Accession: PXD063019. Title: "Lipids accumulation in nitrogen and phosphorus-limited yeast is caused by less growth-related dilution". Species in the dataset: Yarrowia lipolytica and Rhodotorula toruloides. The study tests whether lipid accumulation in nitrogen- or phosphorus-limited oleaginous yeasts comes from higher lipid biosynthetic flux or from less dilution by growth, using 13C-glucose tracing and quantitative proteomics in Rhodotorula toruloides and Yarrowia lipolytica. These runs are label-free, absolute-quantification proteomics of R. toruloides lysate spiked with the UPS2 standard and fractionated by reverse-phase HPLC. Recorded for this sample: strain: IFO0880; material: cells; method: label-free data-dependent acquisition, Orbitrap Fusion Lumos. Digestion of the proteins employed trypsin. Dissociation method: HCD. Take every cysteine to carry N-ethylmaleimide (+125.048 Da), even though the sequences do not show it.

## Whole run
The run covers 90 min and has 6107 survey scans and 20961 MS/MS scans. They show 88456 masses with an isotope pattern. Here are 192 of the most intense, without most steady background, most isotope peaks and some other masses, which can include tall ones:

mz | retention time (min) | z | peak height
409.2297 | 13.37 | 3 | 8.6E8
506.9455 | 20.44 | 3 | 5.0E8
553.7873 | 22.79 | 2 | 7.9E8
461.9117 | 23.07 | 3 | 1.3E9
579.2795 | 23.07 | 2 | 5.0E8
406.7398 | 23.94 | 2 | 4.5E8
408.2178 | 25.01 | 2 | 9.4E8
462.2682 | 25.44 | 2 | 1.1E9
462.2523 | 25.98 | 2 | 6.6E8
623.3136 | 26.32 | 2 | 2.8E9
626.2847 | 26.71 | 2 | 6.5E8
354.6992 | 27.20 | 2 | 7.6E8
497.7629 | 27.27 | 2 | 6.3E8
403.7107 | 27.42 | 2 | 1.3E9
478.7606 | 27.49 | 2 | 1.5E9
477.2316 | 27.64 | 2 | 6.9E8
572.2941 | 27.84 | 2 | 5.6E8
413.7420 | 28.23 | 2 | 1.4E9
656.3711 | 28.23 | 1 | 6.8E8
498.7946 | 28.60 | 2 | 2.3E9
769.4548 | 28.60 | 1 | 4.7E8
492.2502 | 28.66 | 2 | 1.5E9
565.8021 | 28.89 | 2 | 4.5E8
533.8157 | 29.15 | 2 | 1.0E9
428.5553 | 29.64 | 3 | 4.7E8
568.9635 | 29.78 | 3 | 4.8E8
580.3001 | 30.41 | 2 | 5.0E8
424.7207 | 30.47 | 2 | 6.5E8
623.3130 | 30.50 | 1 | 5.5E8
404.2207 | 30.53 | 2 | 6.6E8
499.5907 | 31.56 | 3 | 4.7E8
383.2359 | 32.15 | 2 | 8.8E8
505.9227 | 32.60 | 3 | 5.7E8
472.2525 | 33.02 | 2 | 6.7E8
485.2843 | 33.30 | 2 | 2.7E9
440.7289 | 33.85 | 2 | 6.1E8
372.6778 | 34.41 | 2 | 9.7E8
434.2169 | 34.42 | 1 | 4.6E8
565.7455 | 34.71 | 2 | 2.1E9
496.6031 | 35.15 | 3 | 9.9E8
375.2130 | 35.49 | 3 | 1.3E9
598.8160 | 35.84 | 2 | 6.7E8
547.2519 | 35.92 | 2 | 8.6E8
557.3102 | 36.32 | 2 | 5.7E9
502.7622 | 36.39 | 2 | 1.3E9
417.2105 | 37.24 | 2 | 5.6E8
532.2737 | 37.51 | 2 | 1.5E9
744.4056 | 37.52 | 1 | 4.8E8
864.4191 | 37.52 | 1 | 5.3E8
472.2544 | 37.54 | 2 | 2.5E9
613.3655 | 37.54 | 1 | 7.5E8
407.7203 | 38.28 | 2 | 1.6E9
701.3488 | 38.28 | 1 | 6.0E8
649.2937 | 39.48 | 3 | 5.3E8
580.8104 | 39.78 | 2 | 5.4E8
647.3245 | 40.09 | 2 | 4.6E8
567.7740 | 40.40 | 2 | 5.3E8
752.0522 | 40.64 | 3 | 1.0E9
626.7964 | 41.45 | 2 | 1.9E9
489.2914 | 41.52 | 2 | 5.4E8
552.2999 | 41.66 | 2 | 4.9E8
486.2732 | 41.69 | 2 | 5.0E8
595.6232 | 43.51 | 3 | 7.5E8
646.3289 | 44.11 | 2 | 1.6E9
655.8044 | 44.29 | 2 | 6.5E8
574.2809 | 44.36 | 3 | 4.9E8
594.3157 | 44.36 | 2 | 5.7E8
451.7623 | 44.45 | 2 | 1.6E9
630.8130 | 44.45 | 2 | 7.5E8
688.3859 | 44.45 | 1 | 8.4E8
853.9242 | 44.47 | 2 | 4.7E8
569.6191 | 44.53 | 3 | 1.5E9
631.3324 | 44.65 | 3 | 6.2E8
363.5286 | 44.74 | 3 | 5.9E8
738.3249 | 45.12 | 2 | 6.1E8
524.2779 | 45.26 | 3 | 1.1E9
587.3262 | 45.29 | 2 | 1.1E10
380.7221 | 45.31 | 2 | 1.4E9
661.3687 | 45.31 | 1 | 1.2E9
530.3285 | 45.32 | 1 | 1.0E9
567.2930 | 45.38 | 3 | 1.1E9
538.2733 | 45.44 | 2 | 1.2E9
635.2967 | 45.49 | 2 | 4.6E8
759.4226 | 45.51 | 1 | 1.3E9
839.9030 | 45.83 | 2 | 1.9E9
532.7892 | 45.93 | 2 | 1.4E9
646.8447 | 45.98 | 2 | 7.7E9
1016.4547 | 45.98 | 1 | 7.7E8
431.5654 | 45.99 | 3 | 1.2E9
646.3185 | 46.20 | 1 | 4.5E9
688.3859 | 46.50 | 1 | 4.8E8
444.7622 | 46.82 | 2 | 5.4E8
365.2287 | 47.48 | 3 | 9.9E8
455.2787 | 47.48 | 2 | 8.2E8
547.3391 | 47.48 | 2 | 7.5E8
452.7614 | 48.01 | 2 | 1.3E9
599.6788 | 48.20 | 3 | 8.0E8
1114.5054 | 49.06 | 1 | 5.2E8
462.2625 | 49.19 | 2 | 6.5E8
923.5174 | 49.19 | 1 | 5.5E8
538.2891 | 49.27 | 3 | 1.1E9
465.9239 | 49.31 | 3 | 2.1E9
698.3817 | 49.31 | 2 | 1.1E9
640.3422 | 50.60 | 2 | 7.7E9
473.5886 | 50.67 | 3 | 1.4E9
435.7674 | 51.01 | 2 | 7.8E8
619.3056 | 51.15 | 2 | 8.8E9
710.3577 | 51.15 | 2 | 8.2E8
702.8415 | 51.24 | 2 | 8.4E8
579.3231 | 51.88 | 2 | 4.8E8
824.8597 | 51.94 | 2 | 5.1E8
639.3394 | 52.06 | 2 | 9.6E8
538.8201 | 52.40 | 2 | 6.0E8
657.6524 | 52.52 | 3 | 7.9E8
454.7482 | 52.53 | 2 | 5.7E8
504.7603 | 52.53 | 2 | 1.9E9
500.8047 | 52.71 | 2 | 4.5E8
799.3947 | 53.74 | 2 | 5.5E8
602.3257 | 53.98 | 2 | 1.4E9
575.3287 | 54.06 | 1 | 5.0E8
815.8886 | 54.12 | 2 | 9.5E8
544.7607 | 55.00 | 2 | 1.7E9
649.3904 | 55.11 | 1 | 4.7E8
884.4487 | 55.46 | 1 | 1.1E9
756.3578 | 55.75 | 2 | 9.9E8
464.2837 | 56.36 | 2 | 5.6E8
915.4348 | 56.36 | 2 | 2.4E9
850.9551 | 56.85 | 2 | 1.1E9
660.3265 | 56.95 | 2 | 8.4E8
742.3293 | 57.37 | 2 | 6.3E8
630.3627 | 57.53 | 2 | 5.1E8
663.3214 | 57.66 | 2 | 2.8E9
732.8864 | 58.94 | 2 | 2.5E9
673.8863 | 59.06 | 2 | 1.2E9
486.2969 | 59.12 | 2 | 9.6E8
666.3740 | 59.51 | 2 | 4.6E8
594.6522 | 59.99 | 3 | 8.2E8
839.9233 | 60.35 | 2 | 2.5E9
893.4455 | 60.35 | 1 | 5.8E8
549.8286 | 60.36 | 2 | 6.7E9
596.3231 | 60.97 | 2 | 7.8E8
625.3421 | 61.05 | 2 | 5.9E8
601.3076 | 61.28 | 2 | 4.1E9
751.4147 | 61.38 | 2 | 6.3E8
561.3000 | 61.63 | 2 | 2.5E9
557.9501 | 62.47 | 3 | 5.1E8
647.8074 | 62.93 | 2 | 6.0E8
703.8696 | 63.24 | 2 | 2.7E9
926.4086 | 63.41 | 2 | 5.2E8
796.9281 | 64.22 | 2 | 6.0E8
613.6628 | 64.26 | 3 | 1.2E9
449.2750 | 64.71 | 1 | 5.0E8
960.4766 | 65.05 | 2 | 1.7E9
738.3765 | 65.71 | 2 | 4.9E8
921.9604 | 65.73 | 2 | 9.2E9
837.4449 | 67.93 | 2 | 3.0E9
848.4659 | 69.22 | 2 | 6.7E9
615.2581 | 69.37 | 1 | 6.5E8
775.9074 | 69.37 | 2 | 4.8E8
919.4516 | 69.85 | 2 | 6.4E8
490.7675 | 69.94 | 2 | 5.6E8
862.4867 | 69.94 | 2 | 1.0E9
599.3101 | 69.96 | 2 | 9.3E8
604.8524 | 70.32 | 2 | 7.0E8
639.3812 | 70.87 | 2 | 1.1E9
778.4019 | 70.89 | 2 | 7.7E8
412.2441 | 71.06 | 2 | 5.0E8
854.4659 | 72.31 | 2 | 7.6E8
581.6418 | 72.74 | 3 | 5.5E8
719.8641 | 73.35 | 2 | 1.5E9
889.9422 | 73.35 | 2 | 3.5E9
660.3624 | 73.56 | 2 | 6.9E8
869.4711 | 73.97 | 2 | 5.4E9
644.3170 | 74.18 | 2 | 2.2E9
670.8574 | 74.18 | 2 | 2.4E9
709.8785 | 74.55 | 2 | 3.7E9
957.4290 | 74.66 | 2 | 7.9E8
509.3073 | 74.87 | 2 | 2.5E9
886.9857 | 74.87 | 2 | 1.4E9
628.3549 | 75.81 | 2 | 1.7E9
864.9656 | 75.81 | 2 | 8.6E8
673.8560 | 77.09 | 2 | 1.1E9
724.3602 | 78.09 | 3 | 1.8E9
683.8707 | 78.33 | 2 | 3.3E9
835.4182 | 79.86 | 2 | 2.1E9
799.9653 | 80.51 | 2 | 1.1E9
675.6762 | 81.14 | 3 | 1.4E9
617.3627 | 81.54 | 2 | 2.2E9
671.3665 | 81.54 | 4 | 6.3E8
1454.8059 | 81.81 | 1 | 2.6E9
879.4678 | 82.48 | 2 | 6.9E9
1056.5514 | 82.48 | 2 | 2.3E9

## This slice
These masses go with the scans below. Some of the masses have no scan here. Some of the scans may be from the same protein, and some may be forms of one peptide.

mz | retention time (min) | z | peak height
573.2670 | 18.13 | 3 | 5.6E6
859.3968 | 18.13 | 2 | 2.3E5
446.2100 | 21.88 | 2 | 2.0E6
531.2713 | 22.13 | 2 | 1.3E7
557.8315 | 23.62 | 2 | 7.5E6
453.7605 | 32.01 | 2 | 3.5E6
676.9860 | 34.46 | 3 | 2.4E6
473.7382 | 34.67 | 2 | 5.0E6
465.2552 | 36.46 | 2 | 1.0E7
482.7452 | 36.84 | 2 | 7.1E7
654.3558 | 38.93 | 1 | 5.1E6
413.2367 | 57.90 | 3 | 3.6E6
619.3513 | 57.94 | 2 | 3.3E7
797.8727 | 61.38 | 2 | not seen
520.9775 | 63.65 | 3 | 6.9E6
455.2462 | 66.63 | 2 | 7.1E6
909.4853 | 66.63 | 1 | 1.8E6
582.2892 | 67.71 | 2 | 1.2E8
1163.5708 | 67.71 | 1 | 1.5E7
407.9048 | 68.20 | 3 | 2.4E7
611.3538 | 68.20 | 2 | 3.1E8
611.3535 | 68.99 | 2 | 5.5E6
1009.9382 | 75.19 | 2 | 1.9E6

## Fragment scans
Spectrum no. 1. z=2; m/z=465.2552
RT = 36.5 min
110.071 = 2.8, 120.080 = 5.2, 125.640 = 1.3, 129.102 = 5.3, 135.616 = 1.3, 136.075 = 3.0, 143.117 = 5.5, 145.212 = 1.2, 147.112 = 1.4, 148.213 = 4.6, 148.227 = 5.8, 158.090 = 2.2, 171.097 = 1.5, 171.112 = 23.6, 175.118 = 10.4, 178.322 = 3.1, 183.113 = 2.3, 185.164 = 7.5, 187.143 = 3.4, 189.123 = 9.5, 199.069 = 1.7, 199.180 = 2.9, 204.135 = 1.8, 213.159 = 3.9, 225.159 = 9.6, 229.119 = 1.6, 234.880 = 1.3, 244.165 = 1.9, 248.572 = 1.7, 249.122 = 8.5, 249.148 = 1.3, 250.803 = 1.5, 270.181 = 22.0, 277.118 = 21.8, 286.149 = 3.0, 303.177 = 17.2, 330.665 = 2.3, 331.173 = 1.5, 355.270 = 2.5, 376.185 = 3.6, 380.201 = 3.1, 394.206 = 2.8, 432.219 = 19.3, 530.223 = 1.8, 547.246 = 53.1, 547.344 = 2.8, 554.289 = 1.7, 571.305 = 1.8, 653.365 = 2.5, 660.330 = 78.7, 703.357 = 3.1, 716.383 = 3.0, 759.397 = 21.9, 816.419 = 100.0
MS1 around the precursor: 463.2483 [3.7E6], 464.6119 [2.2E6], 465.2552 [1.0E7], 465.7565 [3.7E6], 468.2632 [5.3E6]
Shortlist:
* IGVLDEQR (prob. 99%)
Source protein: 40S ribosomal protein S9 (AAT19DRAFT_10737, A0A2S9ZZM3)
Peak annotations: 175.12 (y1) | 303.18 (y2) | 432.22 (y3) | 547.25 (y4) | 660.33 (y5) | 330.67 (y5++) | 759.40 (y6) | 380.20 (y6++) | 816.42 (y7) | 171.11 (b2) | 270.18 (b3) | 158.09 (y1-NH3) | 286.15 (y2-NH3) | 530.22 (y4-NH3) | 143.12 (a2) | 185.16 (internal VL-CO) | 213.16 (internal VL) | 229.12 (internal LD)

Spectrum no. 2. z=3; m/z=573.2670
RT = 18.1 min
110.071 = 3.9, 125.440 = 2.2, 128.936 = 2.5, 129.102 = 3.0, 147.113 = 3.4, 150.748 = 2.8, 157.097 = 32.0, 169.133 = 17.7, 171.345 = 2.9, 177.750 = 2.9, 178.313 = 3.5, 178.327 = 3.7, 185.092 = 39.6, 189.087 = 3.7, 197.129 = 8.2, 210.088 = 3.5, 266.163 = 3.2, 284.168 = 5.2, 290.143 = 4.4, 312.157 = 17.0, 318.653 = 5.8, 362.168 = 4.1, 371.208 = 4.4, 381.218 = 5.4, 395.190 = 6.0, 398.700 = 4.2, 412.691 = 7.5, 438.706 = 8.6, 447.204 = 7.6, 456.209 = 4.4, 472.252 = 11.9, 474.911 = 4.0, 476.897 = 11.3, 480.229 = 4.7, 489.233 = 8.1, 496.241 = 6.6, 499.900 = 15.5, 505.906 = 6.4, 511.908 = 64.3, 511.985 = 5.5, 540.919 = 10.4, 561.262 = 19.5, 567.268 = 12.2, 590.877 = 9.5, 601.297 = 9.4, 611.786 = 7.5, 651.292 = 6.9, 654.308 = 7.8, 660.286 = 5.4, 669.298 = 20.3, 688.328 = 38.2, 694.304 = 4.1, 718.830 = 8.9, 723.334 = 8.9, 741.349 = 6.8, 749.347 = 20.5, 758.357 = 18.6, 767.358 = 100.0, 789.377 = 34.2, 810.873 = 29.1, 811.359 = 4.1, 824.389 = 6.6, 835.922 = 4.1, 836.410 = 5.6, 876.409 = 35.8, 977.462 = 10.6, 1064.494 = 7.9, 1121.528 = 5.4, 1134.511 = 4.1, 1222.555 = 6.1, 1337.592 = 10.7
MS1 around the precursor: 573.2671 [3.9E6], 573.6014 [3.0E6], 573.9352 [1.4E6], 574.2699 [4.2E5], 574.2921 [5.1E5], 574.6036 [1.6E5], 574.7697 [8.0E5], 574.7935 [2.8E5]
Shortlist:
* PSPVDTGSTSTSETSHK (prob. 99%)
Source protein: BY PROTMAP: gi|472588551|gb|EMS26023.1| Zn(2)-C6 transcription factor [Rhodosporidium toruloides NP11] gi|647396340|emb|CDR38431.1| RHTO0S03e09450g1_1 [Rhodosporidium toruloides] (FGENESH: predicted gene_1.482, A0A0K3CBV3)
Peak annotations: 147.11 (y1) | 284.17 (y2) | 371.21 (y3) | 472.25 (y4) | 601.30 (y5) | 688.33 (y6) | 789.38 (y7) | 395.19 (y7++) | 876.41 (y8) | 438.71 (y8++) | 977.46 (y9) | 489.23 (y9++) | 1064.49 (y10) | 1121.53 (y11) | 561.26 (y11++) | 1222.56 (y12) | 611.79 (y12++) | 1337.59 (y13) | 669.30 (y13++) | 718.83 (y14++) | 767.36 (y15++) | 511.91 (y15+++) | 810.87 (y16++) | 540.92 (y16+++) | 185.09 (b2) | 381.22 (b4) | 496.24 (b5) | 654.31 (b7) | 741.35 (b8) | 129.10 (y1-H2O) | 266.16 (y2-H2O) | 480.23 (y9-H2O++) | 660.29 (y13-H2O++) | 758.36 (y15-H2O++) | 723.33 (b8-H2O) | 824.39 (b9-H2O) | 157.10 (a2) | 567.27 (prec-H2O+++) | 169.13 (internal PV-CO) | 189.09 (internal ST) | 197.13 (internal PV) | 312.16 (internal PVD) | 110.07 (Imm-H)

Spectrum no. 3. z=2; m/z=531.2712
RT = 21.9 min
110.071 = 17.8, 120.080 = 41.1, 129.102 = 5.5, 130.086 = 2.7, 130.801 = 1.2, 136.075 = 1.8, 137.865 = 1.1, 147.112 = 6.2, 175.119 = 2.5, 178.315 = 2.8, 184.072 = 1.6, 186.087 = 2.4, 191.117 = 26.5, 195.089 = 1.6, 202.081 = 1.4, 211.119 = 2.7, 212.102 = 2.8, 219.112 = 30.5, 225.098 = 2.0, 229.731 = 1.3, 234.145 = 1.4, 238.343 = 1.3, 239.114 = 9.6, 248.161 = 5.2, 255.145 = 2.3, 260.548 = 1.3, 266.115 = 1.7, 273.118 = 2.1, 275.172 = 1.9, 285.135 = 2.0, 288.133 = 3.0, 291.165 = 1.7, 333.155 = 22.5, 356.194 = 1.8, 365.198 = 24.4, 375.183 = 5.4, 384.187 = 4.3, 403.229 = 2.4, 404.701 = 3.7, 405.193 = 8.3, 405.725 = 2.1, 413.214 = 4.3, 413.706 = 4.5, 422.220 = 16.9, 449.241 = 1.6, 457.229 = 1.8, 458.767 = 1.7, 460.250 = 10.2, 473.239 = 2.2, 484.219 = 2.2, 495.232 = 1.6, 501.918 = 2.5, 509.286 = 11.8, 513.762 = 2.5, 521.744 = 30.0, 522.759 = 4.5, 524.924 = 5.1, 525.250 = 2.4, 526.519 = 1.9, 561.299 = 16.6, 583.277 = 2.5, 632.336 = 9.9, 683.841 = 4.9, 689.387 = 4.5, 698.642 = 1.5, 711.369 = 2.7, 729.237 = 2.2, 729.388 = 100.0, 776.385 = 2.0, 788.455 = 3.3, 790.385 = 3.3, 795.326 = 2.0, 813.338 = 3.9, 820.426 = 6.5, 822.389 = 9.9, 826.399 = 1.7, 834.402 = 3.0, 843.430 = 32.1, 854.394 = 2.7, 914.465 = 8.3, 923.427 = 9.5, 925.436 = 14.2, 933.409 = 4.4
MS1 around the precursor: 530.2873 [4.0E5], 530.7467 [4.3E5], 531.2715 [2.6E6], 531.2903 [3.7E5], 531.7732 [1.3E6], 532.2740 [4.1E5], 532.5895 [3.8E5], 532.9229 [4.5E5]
Shortlist:
* FANPATGQQK (prob. 99%)
Source protein: 40S ribosomal protein S6 (RHTO0S_20e01816g, A0A061BFS2)
Peak annotations: 147.11 (y1) | 275.17 (y2) | 403.23 (y3) | 460.25 (y4) | 561.30 (y5) | 632.34 (y6) | 729.39 (y7) | 365.20 (y7++) | 843.43 (y8) | 422.22 (y8++) | 914.47 (y9) | 219.11 (b2) | 333.16 (b3) | 129.10 (y1-H2O) | 130.09 (y1-NH3) | 356.19 (y7-H2O++) | 826.40 (y8-NH3) | 413.21 (y8-H2O++) | 413.71 (y8-NH3++) | 484.22 (b5-NH3) | 191.12 (a2) | 522.76 (prec-NH3++) | 186.09 (internal AN) | 212.10 (internal NP) | 384.19 (internal NPAT) | 120.08 (Imm-F)

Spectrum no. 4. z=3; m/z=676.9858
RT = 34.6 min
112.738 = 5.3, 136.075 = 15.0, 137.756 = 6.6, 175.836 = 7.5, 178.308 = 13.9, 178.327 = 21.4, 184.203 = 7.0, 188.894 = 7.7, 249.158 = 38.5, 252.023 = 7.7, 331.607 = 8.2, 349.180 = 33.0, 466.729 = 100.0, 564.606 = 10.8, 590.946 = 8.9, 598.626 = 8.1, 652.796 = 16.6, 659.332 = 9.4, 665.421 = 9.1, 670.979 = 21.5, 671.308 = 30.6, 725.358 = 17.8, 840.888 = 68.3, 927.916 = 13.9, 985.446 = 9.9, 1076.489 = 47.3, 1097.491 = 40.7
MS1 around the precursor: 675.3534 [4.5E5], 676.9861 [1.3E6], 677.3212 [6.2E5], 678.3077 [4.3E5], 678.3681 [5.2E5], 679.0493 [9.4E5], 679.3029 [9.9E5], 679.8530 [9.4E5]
Shortlist:
* RVNPEEWADGRSPADSSR (prob. 60%)
Source protein: BY PROTMAP: gi|472588551|gb|EMS26023.1| Zn(2)-C6 transcription factor [Rhodosporidium toruloides NP11] gi|647396340|emb|CDR38431.1| RHTO0S03e09450g1_1 [Rhodosporidium toruloides] (FGENESH: predicted gene_1.482, A0A0K3CBV3), if the peptide is right
Peak annotations: 349.18 (y3) | 466.73 (y9++) | 652.80 (y12++) | 725.36 (b6) | 1097.49 (b9) | 840.89 (b15++) | 927.92 (b17++) | 670.98 (prec-H2O+++) | 671.31 (prec-NH3+++)

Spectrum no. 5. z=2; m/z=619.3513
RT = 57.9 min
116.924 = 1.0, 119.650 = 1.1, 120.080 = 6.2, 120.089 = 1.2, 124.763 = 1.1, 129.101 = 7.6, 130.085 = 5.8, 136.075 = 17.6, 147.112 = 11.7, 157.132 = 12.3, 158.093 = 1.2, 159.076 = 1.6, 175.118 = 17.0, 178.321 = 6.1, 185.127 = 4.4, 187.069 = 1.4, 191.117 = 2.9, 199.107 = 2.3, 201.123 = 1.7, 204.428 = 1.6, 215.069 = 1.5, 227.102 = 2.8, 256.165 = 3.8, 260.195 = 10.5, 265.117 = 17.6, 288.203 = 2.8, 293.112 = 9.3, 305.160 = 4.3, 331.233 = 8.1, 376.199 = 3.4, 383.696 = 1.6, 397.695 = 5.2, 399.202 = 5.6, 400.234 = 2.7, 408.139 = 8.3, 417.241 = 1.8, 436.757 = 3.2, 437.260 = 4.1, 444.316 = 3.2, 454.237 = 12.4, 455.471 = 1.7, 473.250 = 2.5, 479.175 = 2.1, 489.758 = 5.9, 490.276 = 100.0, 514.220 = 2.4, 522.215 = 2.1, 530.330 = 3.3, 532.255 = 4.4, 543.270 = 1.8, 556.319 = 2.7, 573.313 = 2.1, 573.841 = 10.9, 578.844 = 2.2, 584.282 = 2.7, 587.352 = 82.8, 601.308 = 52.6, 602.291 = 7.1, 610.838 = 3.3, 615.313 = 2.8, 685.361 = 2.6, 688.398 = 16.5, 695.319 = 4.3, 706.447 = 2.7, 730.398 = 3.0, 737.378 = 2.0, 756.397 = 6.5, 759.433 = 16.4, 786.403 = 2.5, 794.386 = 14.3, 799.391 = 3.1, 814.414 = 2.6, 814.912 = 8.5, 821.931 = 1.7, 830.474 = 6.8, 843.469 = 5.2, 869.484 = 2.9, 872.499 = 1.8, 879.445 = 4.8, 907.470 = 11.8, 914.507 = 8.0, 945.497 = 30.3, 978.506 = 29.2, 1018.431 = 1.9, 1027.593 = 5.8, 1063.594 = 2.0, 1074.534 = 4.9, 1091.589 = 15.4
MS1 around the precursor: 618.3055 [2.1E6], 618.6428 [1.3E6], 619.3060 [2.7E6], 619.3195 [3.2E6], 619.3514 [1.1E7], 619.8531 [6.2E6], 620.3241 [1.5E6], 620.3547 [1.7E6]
Shortlist:
* M(ox)RLDYVLALK (prob. 98%)
Source protein: 40S ribosomal protein S9 (AAT19DRAFT_10737, A0A2S9ZZM3)
Peak annotations: 147.11 (y1) | 260.20 (y2) | 331.23 (y3) | 444.32 (y4) | 706.45 (y6) | 532.26 (b4) | 695.32 (b5) | 794.39 (b6) | 397.70 (b6++) | 907.47 (b7) | 454.24 (b7++) | 978.51 (b8) | 489.76 (b8++) | 1091.59 (b9) | 129.10 (y1-H2O) | 130.09 (y1-NH3) | 843.47 (b7-CH4SO) | 914.51 (b8-CH4SO) | 1027.59 (b9-CH4SO) | 1063.59 (a9) | 587.35 (prec-CH4SO++) | 610.84 (prec-NH3++) | 136.08 (Imm-Y)

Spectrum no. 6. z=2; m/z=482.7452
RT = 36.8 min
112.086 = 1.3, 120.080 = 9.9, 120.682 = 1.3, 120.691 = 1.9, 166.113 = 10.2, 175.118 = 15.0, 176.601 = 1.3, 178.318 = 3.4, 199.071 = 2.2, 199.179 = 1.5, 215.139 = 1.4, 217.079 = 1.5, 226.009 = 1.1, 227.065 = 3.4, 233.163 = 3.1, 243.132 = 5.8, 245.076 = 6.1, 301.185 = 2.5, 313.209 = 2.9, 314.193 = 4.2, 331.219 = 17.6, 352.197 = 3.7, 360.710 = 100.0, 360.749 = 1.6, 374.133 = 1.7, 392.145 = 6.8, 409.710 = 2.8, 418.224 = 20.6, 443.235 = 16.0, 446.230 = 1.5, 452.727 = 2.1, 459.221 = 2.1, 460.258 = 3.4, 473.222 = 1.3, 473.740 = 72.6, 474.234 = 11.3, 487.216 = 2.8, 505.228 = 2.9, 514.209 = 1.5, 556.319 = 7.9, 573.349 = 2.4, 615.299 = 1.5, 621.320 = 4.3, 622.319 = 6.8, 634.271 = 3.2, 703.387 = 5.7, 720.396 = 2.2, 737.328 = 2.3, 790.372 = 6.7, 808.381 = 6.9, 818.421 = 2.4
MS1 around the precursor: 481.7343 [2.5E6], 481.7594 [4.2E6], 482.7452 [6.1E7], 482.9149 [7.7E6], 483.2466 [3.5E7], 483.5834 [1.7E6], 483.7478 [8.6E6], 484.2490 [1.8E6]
Shortlist:
* EDFLERR (prob. 99%)
Source protein: 40S ribosomal protein S9 (AAT19DRAFT_10737, A0A2S9ZZM3)
Peak annotations: 175.12 (y1) | 331.22 (y2) | 460.26 (y3) | 573.35 (y4) | 360.71 (y5++) | 418.22 (y6++) | 245.08 (b2) | 392.15 (b3) | 505.23 (b4) | 634.27 (b5) | 790.37 (b6) | 313.21 (y2-H2O) | 314.19 (y2-NH3) | 443.24 (y3-NH3) | 556.32 (y4-NH3) | 703.39 (y5-NH3) | 352.20 (y5-NH3++) | 818.42 (y6-NH3) | 409.71 (y6-NH3++) | 227.07 (b2-H2O) | 374.13 (b3-H2O) | 487.22 (b4-H2O) | 217.08 (a2) | 473.74 (prec-H2O++) | 474.23 (prec-NH3++) | 215.14 (internal LE-CO) | 243.13 (internal LE) | 112.09 (Imm-R-NH3) | 120.08 (Imm-F)

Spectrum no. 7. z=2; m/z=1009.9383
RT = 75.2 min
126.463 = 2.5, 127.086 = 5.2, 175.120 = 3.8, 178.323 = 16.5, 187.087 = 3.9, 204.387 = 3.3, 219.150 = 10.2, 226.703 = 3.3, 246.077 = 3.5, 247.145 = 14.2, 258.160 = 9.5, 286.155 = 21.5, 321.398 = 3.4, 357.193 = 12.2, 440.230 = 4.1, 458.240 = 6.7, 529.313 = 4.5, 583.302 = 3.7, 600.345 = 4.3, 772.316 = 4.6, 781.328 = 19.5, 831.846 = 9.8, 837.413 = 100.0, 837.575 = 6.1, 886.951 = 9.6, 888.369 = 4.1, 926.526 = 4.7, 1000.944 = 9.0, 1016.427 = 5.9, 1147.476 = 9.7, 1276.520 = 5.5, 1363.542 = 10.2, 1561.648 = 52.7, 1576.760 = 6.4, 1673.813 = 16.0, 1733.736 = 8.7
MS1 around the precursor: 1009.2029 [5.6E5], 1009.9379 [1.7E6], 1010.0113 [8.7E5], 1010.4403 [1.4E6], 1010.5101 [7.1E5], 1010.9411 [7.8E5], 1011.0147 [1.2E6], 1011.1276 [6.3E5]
Shortlist: unknown

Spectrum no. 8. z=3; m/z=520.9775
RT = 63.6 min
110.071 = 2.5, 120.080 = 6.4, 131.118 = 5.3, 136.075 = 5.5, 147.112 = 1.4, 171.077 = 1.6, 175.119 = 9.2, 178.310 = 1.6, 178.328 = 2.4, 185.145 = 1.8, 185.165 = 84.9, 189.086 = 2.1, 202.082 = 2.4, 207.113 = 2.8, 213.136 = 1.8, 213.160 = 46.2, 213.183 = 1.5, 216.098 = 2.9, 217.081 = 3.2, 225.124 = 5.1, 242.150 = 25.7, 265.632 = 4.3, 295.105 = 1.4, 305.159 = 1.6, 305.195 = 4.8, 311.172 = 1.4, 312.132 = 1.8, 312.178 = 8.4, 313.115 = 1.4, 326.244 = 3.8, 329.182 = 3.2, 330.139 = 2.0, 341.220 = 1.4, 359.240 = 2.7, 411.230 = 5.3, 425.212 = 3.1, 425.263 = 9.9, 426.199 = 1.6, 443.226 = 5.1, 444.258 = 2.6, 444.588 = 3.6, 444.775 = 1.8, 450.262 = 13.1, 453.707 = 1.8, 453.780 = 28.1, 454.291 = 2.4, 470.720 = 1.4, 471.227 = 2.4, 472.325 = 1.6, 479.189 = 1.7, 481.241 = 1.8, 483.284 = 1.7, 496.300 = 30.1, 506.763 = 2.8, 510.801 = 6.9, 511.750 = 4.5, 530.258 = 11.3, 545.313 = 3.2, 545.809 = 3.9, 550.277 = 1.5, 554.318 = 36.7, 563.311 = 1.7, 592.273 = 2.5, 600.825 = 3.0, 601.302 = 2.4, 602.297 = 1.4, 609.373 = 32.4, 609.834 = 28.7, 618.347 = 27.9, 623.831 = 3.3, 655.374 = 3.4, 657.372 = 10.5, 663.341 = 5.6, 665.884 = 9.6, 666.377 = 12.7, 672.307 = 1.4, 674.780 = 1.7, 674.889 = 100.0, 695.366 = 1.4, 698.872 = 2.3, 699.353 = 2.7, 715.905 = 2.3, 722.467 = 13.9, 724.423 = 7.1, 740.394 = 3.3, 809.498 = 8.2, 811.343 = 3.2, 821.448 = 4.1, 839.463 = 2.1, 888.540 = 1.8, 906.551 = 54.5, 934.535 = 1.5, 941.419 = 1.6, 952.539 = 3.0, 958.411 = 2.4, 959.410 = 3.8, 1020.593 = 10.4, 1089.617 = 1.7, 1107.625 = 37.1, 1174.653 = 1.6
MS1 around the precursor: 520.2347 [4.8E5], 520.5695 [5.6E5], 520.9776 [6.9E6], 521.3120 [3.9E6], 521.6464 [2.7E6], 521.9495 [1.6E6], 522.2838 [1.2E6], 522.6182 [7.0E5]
Shortlist:
* LVLQSNPSLLALHR (prob. 99%)
Source protein: BY PROTMAP: gi|472586791|gb|EMS24310.1| RNA polymerase II transcription factor b subunit 1 [Rhodosporidium toruloides NP11] (FGENESH: predicted gene_3.475, A0A0K3CB93)
Peak annotations: 175.12 (y1) | 312.18 (y2) | 425.26 (y3) | 213.14 (y3++) | 496.30 (y4) | 305.20 (y5++) | 722.47 (y6) | 809.50 (y7) | 906.55 (y8) | 453.78 (y8++) | 1020.59 (y9) | 510.80 (y9++) | 1107.63 (y10) | 554.32 (y10++) | 618.35 (y11++) | 674.89 (y12++) | 450.26 (y12+++) | 724.42 (y13++) | 483.28 (y13+++) | 213.16 (b2) | 326.24 (b3) | 655.37 (b6) | 839.46 (b8) | 952.54 (b9) | 888.54 (y8-H2O) | 444.78 (y8-H2O++) | 1089.62 (y10-H2O) | 545.31 (y10-H2O++) | 545.81 (y10-NH3++) | 609.83 (y11-NH3++) | 665.88 (y12-H2O++) | 666.38 (y12-NH3++) | 715.91 (y13-NH3++) | 821.45 (b8-H2O) | 934.54 (b9-H2O) | 185.17 (a2) | 202.08 (internal SN) | 216.10 (internal QS) | 242.15 (internal LQ) | 311.17 (internal LQS-H2O) | 312.13 (internal QSN-H2O) | 329.18 (internal LQS) | 330.14 (internal QSN) | 341.22 (internal VLQ) | 443.23 (internal LQSN) | 110.07 (Imm-H)

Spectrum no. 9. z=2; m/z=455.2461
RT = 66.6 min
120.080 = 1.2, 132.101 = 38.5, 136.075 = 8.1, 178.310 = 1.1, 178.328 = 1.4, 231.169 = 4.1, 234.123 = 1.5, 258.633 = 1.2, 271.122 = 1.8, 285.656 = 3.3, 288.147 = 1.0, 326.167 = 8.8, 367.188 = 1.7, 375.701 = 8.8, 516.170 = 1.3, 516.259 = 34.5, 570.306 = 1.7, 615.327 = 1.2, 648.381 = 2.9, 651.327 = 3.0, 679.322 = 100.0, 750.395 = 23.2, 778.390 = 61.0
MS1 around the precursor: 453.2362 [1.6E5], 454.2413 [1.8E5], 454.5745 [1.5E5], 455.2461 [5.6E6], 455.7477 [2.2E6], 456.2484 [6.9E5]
Shortlist:
* MRLDYVL (prob. 95%)
Source protein: 40S ribosomal protein S9 (AAT19DRAFT_10737, A0A2S9ZZM3)
Peak annotations: 132.10 (y1) | 231.17 (y2) | 288.15 (b2) | 516.26 (b4) | 258.63 (b4++) | 679.32 (b5) | 778.39 (b6) | 271.12 (b2-NH3) | 651.33 (a5) | 750.40 (a6) | 136.08 (Imm-Y)

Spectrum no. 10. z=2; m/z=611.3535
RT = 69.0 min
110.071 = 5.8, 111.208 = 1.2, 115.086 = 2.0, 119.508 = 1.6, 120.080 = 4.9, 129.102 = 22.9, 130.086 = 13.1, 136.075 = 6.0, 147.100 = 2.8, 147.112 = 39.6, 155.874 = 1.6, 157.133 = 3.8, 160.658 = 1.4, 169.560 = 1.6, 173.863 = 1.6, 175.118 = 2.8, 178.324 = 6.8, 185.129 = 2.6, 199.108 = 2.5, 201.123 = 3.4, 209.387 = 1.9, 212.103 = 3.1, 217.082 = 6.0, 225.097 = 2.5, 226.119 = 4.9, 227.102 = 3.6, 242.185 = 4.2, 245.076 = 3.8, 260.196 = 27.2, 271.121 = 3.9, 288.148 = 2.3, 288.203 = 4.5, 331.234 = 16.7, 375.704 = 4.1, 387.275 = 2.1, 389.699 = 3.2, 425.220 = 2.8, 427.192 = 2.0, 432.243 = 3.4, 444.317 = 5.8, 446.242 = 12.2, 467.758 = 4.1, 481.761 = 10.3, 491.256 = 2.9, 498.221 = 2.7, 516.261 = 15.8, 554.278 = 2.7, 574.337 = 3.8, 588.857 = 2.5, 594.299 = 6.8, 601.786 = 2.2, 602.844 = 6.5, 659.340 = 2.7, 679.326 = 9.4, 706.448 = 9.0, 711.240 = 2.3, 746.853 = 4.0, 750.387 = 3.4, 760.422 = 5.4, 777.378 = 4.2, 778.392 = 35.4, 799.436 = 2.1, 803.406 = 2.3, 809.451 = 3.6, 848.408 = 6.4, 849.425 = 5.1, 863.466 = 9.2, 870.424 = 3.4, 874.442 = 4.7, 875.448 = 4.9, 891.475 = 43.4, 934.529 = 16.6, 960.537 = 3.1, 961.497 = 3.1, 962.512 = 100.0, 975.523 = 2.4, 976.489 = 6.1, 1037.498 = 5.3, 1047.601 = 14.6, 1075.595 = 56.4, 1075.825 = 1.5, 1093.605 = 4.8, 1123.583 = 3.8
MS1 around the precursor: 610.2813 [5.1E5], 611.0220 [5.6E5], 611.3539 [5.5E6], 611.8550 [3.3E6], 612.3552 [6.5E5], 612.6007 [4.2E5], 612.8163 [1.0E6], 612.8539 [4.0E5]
Against scan 5, this peptide measures about 16.00 Da lighter. Shared peaks include scan 5's y1, y2, y3, y4 and y6. Moved by the same mass, divided by the ion's charge: that scan's b4 to 516.26, b5 to 679.33, b6 to 778.39, b6++ to 389.70, b7 to 891.48.
Shortlist:
* MRLDYVLALK (prob. 99%)
Source protein: 40S ribosomal protein S9 (AAT19DRAFT_10737, A0A2S9ZZM3)
Peak annotations: 147.11 (y1) | 260.20 (y2) | 331.23 (y3) | 444.32 (y4) | 706.45 (y6) | 288.15 (b2) | 516.26 (b4) | 679.33 (b5) | 778.39 (b6) | 389.70 (b6++) | 891.48 (b7) | 446.24 (b7++) | 962.51 (b8) | 481.76 (b8++) | 1075.60 (b9) | 129.10 (y1-H2O) | 130.09 (y1-NH3) | 242.19 (y2-H2O) | 271.12 (b2-NH3) | 874.44 (b7-NH3) | 1047.60 (a9) | 602.84 (prec-NH3++) | 157.13 (internal LA-CO) | 185.13 (internal LA) | 136.08 (Imm-Y) | 875.45 (b7-NH3 13C)

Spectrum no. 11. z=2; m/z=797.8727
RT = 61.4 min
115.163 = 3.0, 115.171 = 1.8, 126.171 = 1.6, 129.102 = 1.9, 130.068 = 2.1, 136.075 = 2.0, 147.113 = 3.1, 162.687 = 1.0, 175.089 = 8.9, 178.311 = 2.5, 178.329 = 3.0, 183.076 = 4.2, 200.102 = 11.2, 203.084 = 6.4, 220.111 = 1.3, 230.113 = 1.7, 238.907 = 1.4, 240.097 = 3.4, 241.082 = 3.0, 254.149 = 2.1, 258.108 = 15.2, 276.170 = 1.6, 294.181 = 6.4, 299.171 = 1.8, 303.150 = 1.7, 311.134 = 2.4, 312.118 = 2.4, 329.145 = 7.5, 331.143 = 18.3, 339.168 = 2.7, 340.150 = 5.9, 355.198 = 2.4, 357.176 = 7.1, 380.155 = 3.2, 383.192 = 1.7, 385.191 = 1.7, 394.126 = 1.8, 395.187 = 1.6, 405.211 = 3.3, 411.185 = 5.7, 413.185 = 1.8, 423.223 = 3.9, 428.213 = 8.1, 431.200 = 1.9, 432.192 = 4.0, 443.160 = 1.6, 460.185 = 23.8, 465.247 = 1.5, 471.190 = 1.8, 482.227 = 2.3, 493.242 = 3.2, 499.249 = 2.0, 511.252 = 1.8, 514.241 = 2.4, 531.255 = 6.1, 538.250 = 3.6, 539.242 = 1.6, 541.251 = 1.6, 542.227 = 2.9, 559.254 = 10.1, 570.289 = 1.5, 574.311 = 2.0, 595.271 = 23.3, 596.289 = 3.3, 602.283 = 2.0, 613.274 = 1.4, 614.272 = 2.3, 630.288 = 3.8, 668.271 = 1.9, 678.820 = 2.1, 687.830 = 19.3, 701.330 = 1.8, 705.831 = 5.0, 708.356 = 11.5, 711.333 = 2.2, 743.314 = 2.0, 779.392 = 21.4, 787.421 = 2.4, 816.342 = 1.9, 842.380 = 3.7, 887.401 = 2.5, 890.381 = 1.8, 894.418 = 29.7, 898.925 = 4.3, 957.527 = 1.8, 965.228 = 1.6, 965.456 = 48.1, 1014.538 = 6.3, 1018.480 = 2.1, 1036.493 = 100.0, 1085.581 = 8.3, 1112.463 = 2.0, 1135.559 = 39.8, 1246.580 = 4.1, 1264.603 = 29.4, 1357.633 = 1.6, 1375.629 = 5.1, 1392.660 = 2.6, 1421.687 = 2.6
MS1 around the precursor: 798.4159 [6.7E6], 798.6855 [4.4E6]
Shortlist:
* MAQEVAADALGDEFK (prob. 99%)
Source protein: 40S ribosomal protein S6 (RHTO0S_20e01816g, A0A061BFS2)
Peak annotations: 147.11 (y1) | 294.18 (y2) | 423.22 (y3) | 538.25 (y4) | 595.27 (y5) | 708.36 (y6) | 779.39 (y7) | 894.42 (y8) | 965.46 (y9) | 1036.49 (y10) | 1135.56 (y11) | 1264.60 (y12) | 1392.66 (y13) | 203.08 (b2) | 331.14 (b3) | 460.19 (b4) | 559.25 (b5) | 630.29 (b6) | 701.33 (b7) | 129.10 (y1-H2O) | 276.17 (y2-H2O) | 405.21 (y3-H2O) | 1018.48 (y10-H2O) | 1375.63 (y13-NH3) | 687.83 (y13-H2O++) | 443.16 (b4-NH3) | 542.23 (b5-NH3) | 175.09 (a2) | 303.15 (a3) | 432.19 (a4) | 531.26 (a5) | 200.10 (internal AQ) | 230.11 (internal QE-CO) | 240.10 (internal QE-H2O) | 258.11 (internal QE) | 311.13 (internal AQE-H2O) | 329.15 (internal AQE) | 339.17 (internal QEV-H2O) | 357.18 (internal QEV) | 428.21 (internal AQEV)

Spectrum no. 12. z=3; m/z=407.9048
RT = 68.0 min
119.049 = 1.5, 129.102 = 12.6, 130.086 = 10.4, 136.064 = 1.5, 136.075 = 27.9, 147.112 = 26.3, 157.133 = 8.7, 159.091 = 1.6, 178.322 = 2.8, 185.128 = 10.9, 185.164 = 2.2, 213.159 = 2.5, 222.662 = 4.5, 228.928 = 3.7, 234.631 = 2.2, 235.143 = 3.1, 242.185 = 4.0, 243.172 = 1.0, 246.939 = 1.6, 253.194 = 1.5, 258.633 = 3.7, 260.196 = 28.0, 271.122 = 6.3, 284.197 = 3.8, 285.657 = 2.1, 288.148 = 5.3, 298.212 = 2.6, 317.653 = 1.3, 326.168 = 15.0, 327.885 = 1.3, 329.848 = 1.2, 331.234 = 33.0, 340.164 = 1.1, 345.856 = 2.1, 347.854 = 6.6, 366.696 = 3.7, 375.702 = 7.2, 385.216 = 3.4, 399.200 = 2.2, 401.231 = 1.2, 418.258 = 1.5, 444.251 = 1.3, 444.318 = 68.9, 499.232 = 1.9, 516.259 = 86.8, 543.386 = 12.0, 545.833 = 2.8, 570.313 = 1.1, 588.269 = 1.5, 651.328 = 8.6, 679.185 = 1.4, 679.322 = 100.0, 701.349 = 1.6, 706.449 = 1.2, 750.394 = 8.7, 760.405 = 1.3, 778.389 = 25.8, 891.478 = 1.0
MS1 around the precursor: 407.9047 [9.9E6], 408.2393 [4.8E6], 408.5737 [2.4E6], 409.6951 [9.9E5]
The same neutral mass as scan 10, in a different charge state. Recurring here: that scan's b5, b6, b7, y1, y2, y3, y4 and y6.
Shortlist:
* MRLDYVLALK (prob. 99%)
Source protein: 40S ribosomal protein S9 (AAT19DRAFT_10737, A0A2S9ZZM3)
Peak annotations: 147.11 (y1) | 260.20 (y2) | 331.23 (y3) | 444.32 (y4) | 222.66 (y4++) | 543.39 (y5) | 706.45 (y6) | 545.83 (y9++) | 288.15 (b2) | 401.23 (b3) | 516.26 (b4) | 258.63 (b4++) | 679.32 (b5) | 340.16 (b5++) | 778.39 (b6) | 891.48 (b7) | 129.10 (y1-H2O) | 130.09 (y1-NH3) | 242.19 (y2-H2O) | 243.17 (y2-NH3) | 271.12 (b2-NH3) | 136.06 (b2-NH3++) | 499.23 (b4-NH3) | 651.33 (a5) | 750.39 (a6) | 157.13 (internal LA-CO) | 185.13 (internal LA) | 185.16 (internal VL-CO) | 213.16 (internal VL) | 284.20 (internal VLA) | 298.21 (internal LAL) | 385.22 (internal RLD) | 136.08 (Imm-Y)

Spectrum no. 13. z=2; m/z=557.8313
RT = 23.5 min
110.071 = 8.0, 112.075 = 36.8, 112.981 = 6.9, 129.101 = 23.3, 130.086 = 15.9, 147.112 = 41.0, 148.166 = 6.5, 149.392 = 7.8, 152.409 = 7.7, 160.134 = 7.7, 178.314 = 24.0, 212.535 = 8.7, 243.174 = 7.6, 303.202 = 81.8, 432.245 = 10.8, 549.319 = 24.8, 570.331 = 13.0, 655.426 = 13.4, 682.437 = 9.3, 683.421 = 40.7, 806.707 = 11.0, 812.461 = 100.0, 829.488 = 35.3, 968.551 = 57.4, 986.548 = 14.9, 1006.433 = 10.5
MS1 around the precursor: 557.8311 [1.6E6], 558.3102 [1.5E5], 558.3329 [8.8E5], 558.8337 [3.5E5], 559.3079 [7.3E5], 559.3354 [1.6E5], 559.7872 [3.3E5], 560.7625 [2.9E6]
Shortlist: unknown

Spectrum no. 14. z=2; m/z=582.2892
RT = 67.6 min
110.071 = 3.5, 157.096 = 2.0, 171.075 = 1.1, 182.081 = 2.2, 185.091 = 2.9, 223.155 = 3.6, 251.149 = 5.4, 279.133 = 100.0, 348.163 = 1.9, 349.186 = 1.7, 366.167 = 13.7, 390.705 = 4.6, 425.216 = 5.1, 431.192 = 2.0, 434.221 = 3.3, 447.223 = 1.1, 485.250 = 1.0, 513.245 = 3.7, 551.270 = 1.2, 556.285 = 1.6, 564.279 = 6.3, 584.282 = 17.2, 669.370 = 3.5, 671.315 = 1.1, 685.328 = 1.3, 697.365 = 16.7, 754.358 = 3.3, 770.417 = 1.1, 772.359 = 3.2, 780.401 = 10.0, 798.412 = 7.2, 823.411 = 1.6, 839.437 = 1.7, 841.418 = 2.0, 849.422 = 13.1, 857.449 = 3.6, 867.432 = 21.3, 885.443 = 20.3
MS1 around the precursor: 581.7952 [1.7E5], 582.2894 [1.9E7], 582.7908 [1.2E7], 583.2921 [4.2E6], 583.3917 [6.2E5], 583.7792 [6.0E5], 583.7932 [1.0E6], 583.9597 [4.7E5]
Shortlist:
* HIDFALTSPY (prob. 90%)
* HIFDALTSPY (prob. 5%)
The order of two neighbouring residues is in doubt.
Source protein: 40S ribosomal protein S9 (AAT19DRAFT_10737, A0A2S9ZZM3)
Peak annotations (top candidate): 182.08 (y1) | 279.13 (y2) | 366.17 (y3) | 251.15 (b2) | 513.25 (b4) | 584.28 (b5) | 697.37 (b6) | 349.19 (b6++) | 798.41 (b7) | 885.44 (b8) | 348.16 (b3-H2O) | 780.40 (b7-H2O) | 390.71 (b7-H2O++) | 867.43 (b8-H2O) | 434.22 (b8-H2O++) | 223.16 (a2) | 485.25 (a4) | 556.29 (a5) | 669.37 (a6) | 770.42 (a7) | 857.45 (a8) | 157.10 (internal SP-CO) | 185.09 (internal SP) | 447.22 (internal IDFA) | 110.07 (Imm-H)

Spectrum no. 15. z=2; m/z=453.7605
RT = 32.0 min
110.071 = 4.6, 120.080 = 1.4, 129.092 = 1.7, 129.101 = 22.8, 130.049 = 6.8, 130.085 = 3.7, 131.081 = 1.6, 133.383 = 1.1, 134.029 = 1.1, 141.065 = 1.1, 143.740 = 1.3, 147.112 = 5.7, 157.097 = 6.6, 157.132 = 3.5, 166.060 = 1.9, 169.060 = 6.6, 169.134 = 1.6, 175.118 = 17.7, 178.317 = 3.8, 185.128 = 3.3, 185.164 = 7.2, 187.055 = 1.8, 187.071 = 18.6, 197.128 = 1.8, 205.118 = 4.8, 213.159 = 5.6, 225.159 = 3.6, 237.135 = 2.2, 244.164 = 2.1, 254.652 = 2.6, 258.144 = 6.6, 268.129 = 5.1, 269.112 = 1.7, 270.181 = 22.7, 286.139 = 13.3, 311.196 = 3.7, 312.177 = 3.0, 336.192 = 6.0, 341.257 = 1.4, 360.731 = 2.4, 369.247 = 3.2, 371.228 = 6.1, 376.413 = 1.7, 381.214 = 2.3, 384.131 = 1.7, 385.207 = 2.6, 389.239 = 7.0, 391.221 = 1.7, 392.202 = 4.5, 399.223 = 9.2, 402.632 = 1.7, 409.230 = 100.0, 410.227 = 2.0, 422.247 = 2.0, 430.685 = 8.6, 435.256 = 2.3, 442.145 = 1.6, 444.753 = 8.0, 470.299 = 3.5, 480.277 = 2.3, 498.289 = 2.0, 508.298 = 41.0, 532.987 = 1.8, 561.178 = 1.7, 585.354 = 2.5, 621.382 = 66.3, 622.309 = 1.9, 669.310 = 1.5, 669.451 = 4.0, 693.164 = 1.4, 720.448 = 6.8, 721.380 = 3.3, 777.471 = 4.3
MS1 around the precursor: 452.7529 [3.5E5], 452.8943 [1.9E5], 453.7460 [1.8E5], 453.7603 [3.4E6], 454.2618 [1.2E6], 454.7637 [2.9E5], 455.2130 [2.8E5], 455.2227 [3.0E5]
Shortlist:
* Q(deam)GVLVPHR (prob. 99%)
Source protein: 40S ribosomal protein S6 (RHTO0S_20e01816g, A0A061BFS2)
Peak annotations: 175.12 (y1) | 312.18 (y2) | 409.23 (y3) | 508.30 (y4) | 254.65 (y4++) | 621.38 (y5) | 311.20 (y5++) | 720.45 (y6) | 360.73 (y6++) | 777.47 (y7) | 389.24 (y7++) | 187.07 (b2) | 286.14 (b3) | 399.22 (b4) | 498.29 (b5) | 391.22 (y3-H2O) | 392.20 (y3-NH3) | 169.06 (b2-H2O) | 268.13 (b3-H2O) | 269.11 (b3-NH3) | 381.21 (b4-H2O) | 480.28 (b5-H2O) | 258.14 (a3) | 371.23 (a4) | 470.30 (a5) | 444.75 (prec-H2O++) | 129.10 (internal GV-CO) | 157.10 (internal GV) | 169.13 (internal VP-CO) | 185.16 (internal VL-CO) | 197.13 (internal VP) | 213.16 (internal VL) | 270.18 (internal GVL) | 369.25 (internal GVLV) | 110.07 (Imm-H)

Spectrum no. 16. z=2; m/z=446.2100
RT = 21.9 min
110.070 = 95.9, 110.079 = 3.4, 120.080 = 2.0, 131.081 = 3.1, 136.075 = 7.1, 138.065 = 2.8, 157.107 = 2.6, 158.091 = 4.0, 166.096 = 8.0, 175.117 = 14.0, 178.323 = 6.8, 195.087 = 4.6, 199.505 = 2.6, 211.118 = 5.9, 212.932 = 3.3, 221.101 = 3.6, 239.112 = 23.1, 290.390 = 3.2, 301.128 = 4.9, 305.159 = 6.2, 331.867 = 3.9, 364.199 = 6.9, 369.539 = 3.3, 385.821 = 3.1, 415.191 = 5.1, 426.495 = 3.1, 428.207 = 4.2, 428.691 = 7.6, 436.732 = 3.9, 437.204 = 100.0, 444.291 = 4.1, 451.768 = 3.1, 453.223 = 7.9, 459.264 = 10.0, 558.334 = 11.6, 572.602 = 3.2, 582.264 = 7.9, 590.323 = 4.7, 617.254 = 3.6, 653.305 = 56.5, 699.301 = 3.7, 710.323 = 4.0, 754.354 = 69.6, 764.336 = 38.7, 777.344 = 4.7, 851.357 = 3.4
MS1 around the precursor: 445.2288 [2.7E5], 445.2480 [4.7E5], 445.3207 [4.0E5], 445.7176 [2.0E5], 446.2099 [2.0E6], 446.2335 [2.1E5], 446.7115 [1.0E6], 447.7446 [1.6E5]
Shortlist:
* HTAEMFR (prob. 99%)
Source protein: Proteophosphoglycan ppg4 (AAT19DRAFT_14989, A0A2T0A9N4)
Peak annotations: 175.12 (y1) | 453.22 (y3) | 582.26 (y4) | 653.31 (y5) | 754.35 (y6) | 239.11 (b2) | 157.11 (y1-H2O) | 158.09 (y1-NH3) | 305.16 (y2-NH3) | 221.10 (b2-H2O) | 211.12 (a2) | 437.20 (prec-H2O++) | 110.07 (Imm-H) | 120.08 (Imm-F)

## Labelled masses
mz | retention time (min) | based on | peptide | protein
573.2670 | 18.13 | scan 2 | PSPVDTGSTSTSETSHK | BY PROTMAP: gi|472588551|gb|EMS26023.1| Zn(2)-C6 transcription factor [Rhodosporidium toruloides NP11] gi|647396340|emb|CDR38431.1| RHTO0S03e09450g1_1 [Rhodosporidium toruloides] (A0A0K3CBV3)
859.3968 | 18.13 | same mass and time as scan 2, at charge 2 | PSPVDTGSTSTSETSHK | BY PROTMAP: gi|472588551|gb|EMS26023.1| Zn(2)-C6 transcription factor [Rhodosporidium toruloides NP11] gi|647396340|emb|CDR38431.1| RHTO0S03e09450g1_1 [Rhodosporidium toruloides] (A0A0K3CBV3)
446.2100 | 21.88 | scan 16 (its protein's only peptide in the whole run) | HTAEMFR | Proteophosphoglycan ppg4 (A0A2T0A9N4) (rests on one peptide)
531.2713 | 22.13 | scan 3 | FANPATGQQK | 40S ribosomal protein S6 (A0A061BFS2)
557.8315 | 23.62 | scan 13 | unknown | -
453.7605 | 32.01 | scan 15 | Q(deam)GVLVPHR | 40S ribosomal protein S6 (A0A061BFS2)
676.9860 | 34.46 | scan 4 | RVNPEEWADGRSPADSSR (uncertain) | BY PROTMAP: gi|472588551|gb|EMS26023.1| Zn(2)-C6 transcription factor [Rhodosporidium toruloides NP11] gi|647396340|emb|CDR38431.1| RHTO0S03e09450g1_1 [Rhodosporidium toruloides] (A0A0K3CBV3), if the peptide is right
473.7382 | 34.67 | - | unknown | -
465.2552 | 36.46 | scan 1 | IGVLDEQR | 40S ribosomal protein S9 (A0A2S9ZZM3)
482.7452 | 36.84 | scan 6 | EDFLERR | 40S ribosomal protein S9 (A0A2S9ZZM3)
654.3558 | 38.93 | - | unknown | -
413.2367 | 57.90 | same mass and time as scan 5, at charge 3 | M(ox)RLDYVLALK | 40S ribosomal protein S9 (A0A2S9ZZM3)
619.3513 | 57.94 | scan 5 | M(ox)RLDYVLALK | 40S ribosomal protein S9 (A0A2S9ZZM3)
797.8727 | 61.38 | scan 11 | MAQEVAADALGDEFK | 40S ribosomal protein S6 (A0A061BFS2)
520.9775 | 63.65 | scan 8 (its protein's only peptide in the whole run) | LVLQSNPSLLALHR | BY PROTMAP: gi|472586791|gb|EMS24310.1| RNA polymerase II transcription factor b subunit 1 [Rhodosporidium toruloides NP11] (A0A0K3CB93) (rests on one peptide)
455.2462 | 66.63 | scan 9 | MRLDYVL | 40S ribosomal protein S9 (A0A2S9ZZM3)
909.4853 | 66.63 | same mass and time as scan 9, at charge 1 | MRLDYVL | 40S ribosomal protein S9 (A0A2S9ZZM3)
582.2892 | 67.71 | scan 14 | HIDFALTSPY | 40S ribosomal protein S9 (A0A2S9ZZM3)
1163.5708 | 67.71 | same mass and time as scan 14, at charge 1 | HIDFALTSPY | 40S ribosomal protein S9 (A0A2S9ZZM3)
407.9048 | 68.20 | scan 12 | MRLDYVLALK | 40S ribosomal protein S9 (A0A2S9ZZM3)
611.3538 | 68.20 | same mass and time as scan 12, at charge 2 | MRLDYVLALK | 40S ribosomal protein S9 (A0A2S9ZZM3)
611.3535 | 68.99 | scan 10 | MRLDYVLALK | 40S ribosomal protein S9 (A0A2S9ZZM3)
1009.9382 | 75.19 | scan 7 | unknown | -

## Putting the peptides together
- Scans 1, 5, 6, 9, 10, 12 and 14: 5 peptides of 40S ribosomal protein S9 (AAT19DRAFT_10737, A0A2S9ZZM3). These scans cover residues 83-100, 102-108 and 155-164 of its 195 residues.
- Scans 3, 11 and 15: 3 peptides of 40S ribosomal protein S6 (RHTO0S_20e01816g, A0A061BFS2). These scans cover residues 5-14, 32-46 and 65-72 of its 238 residues.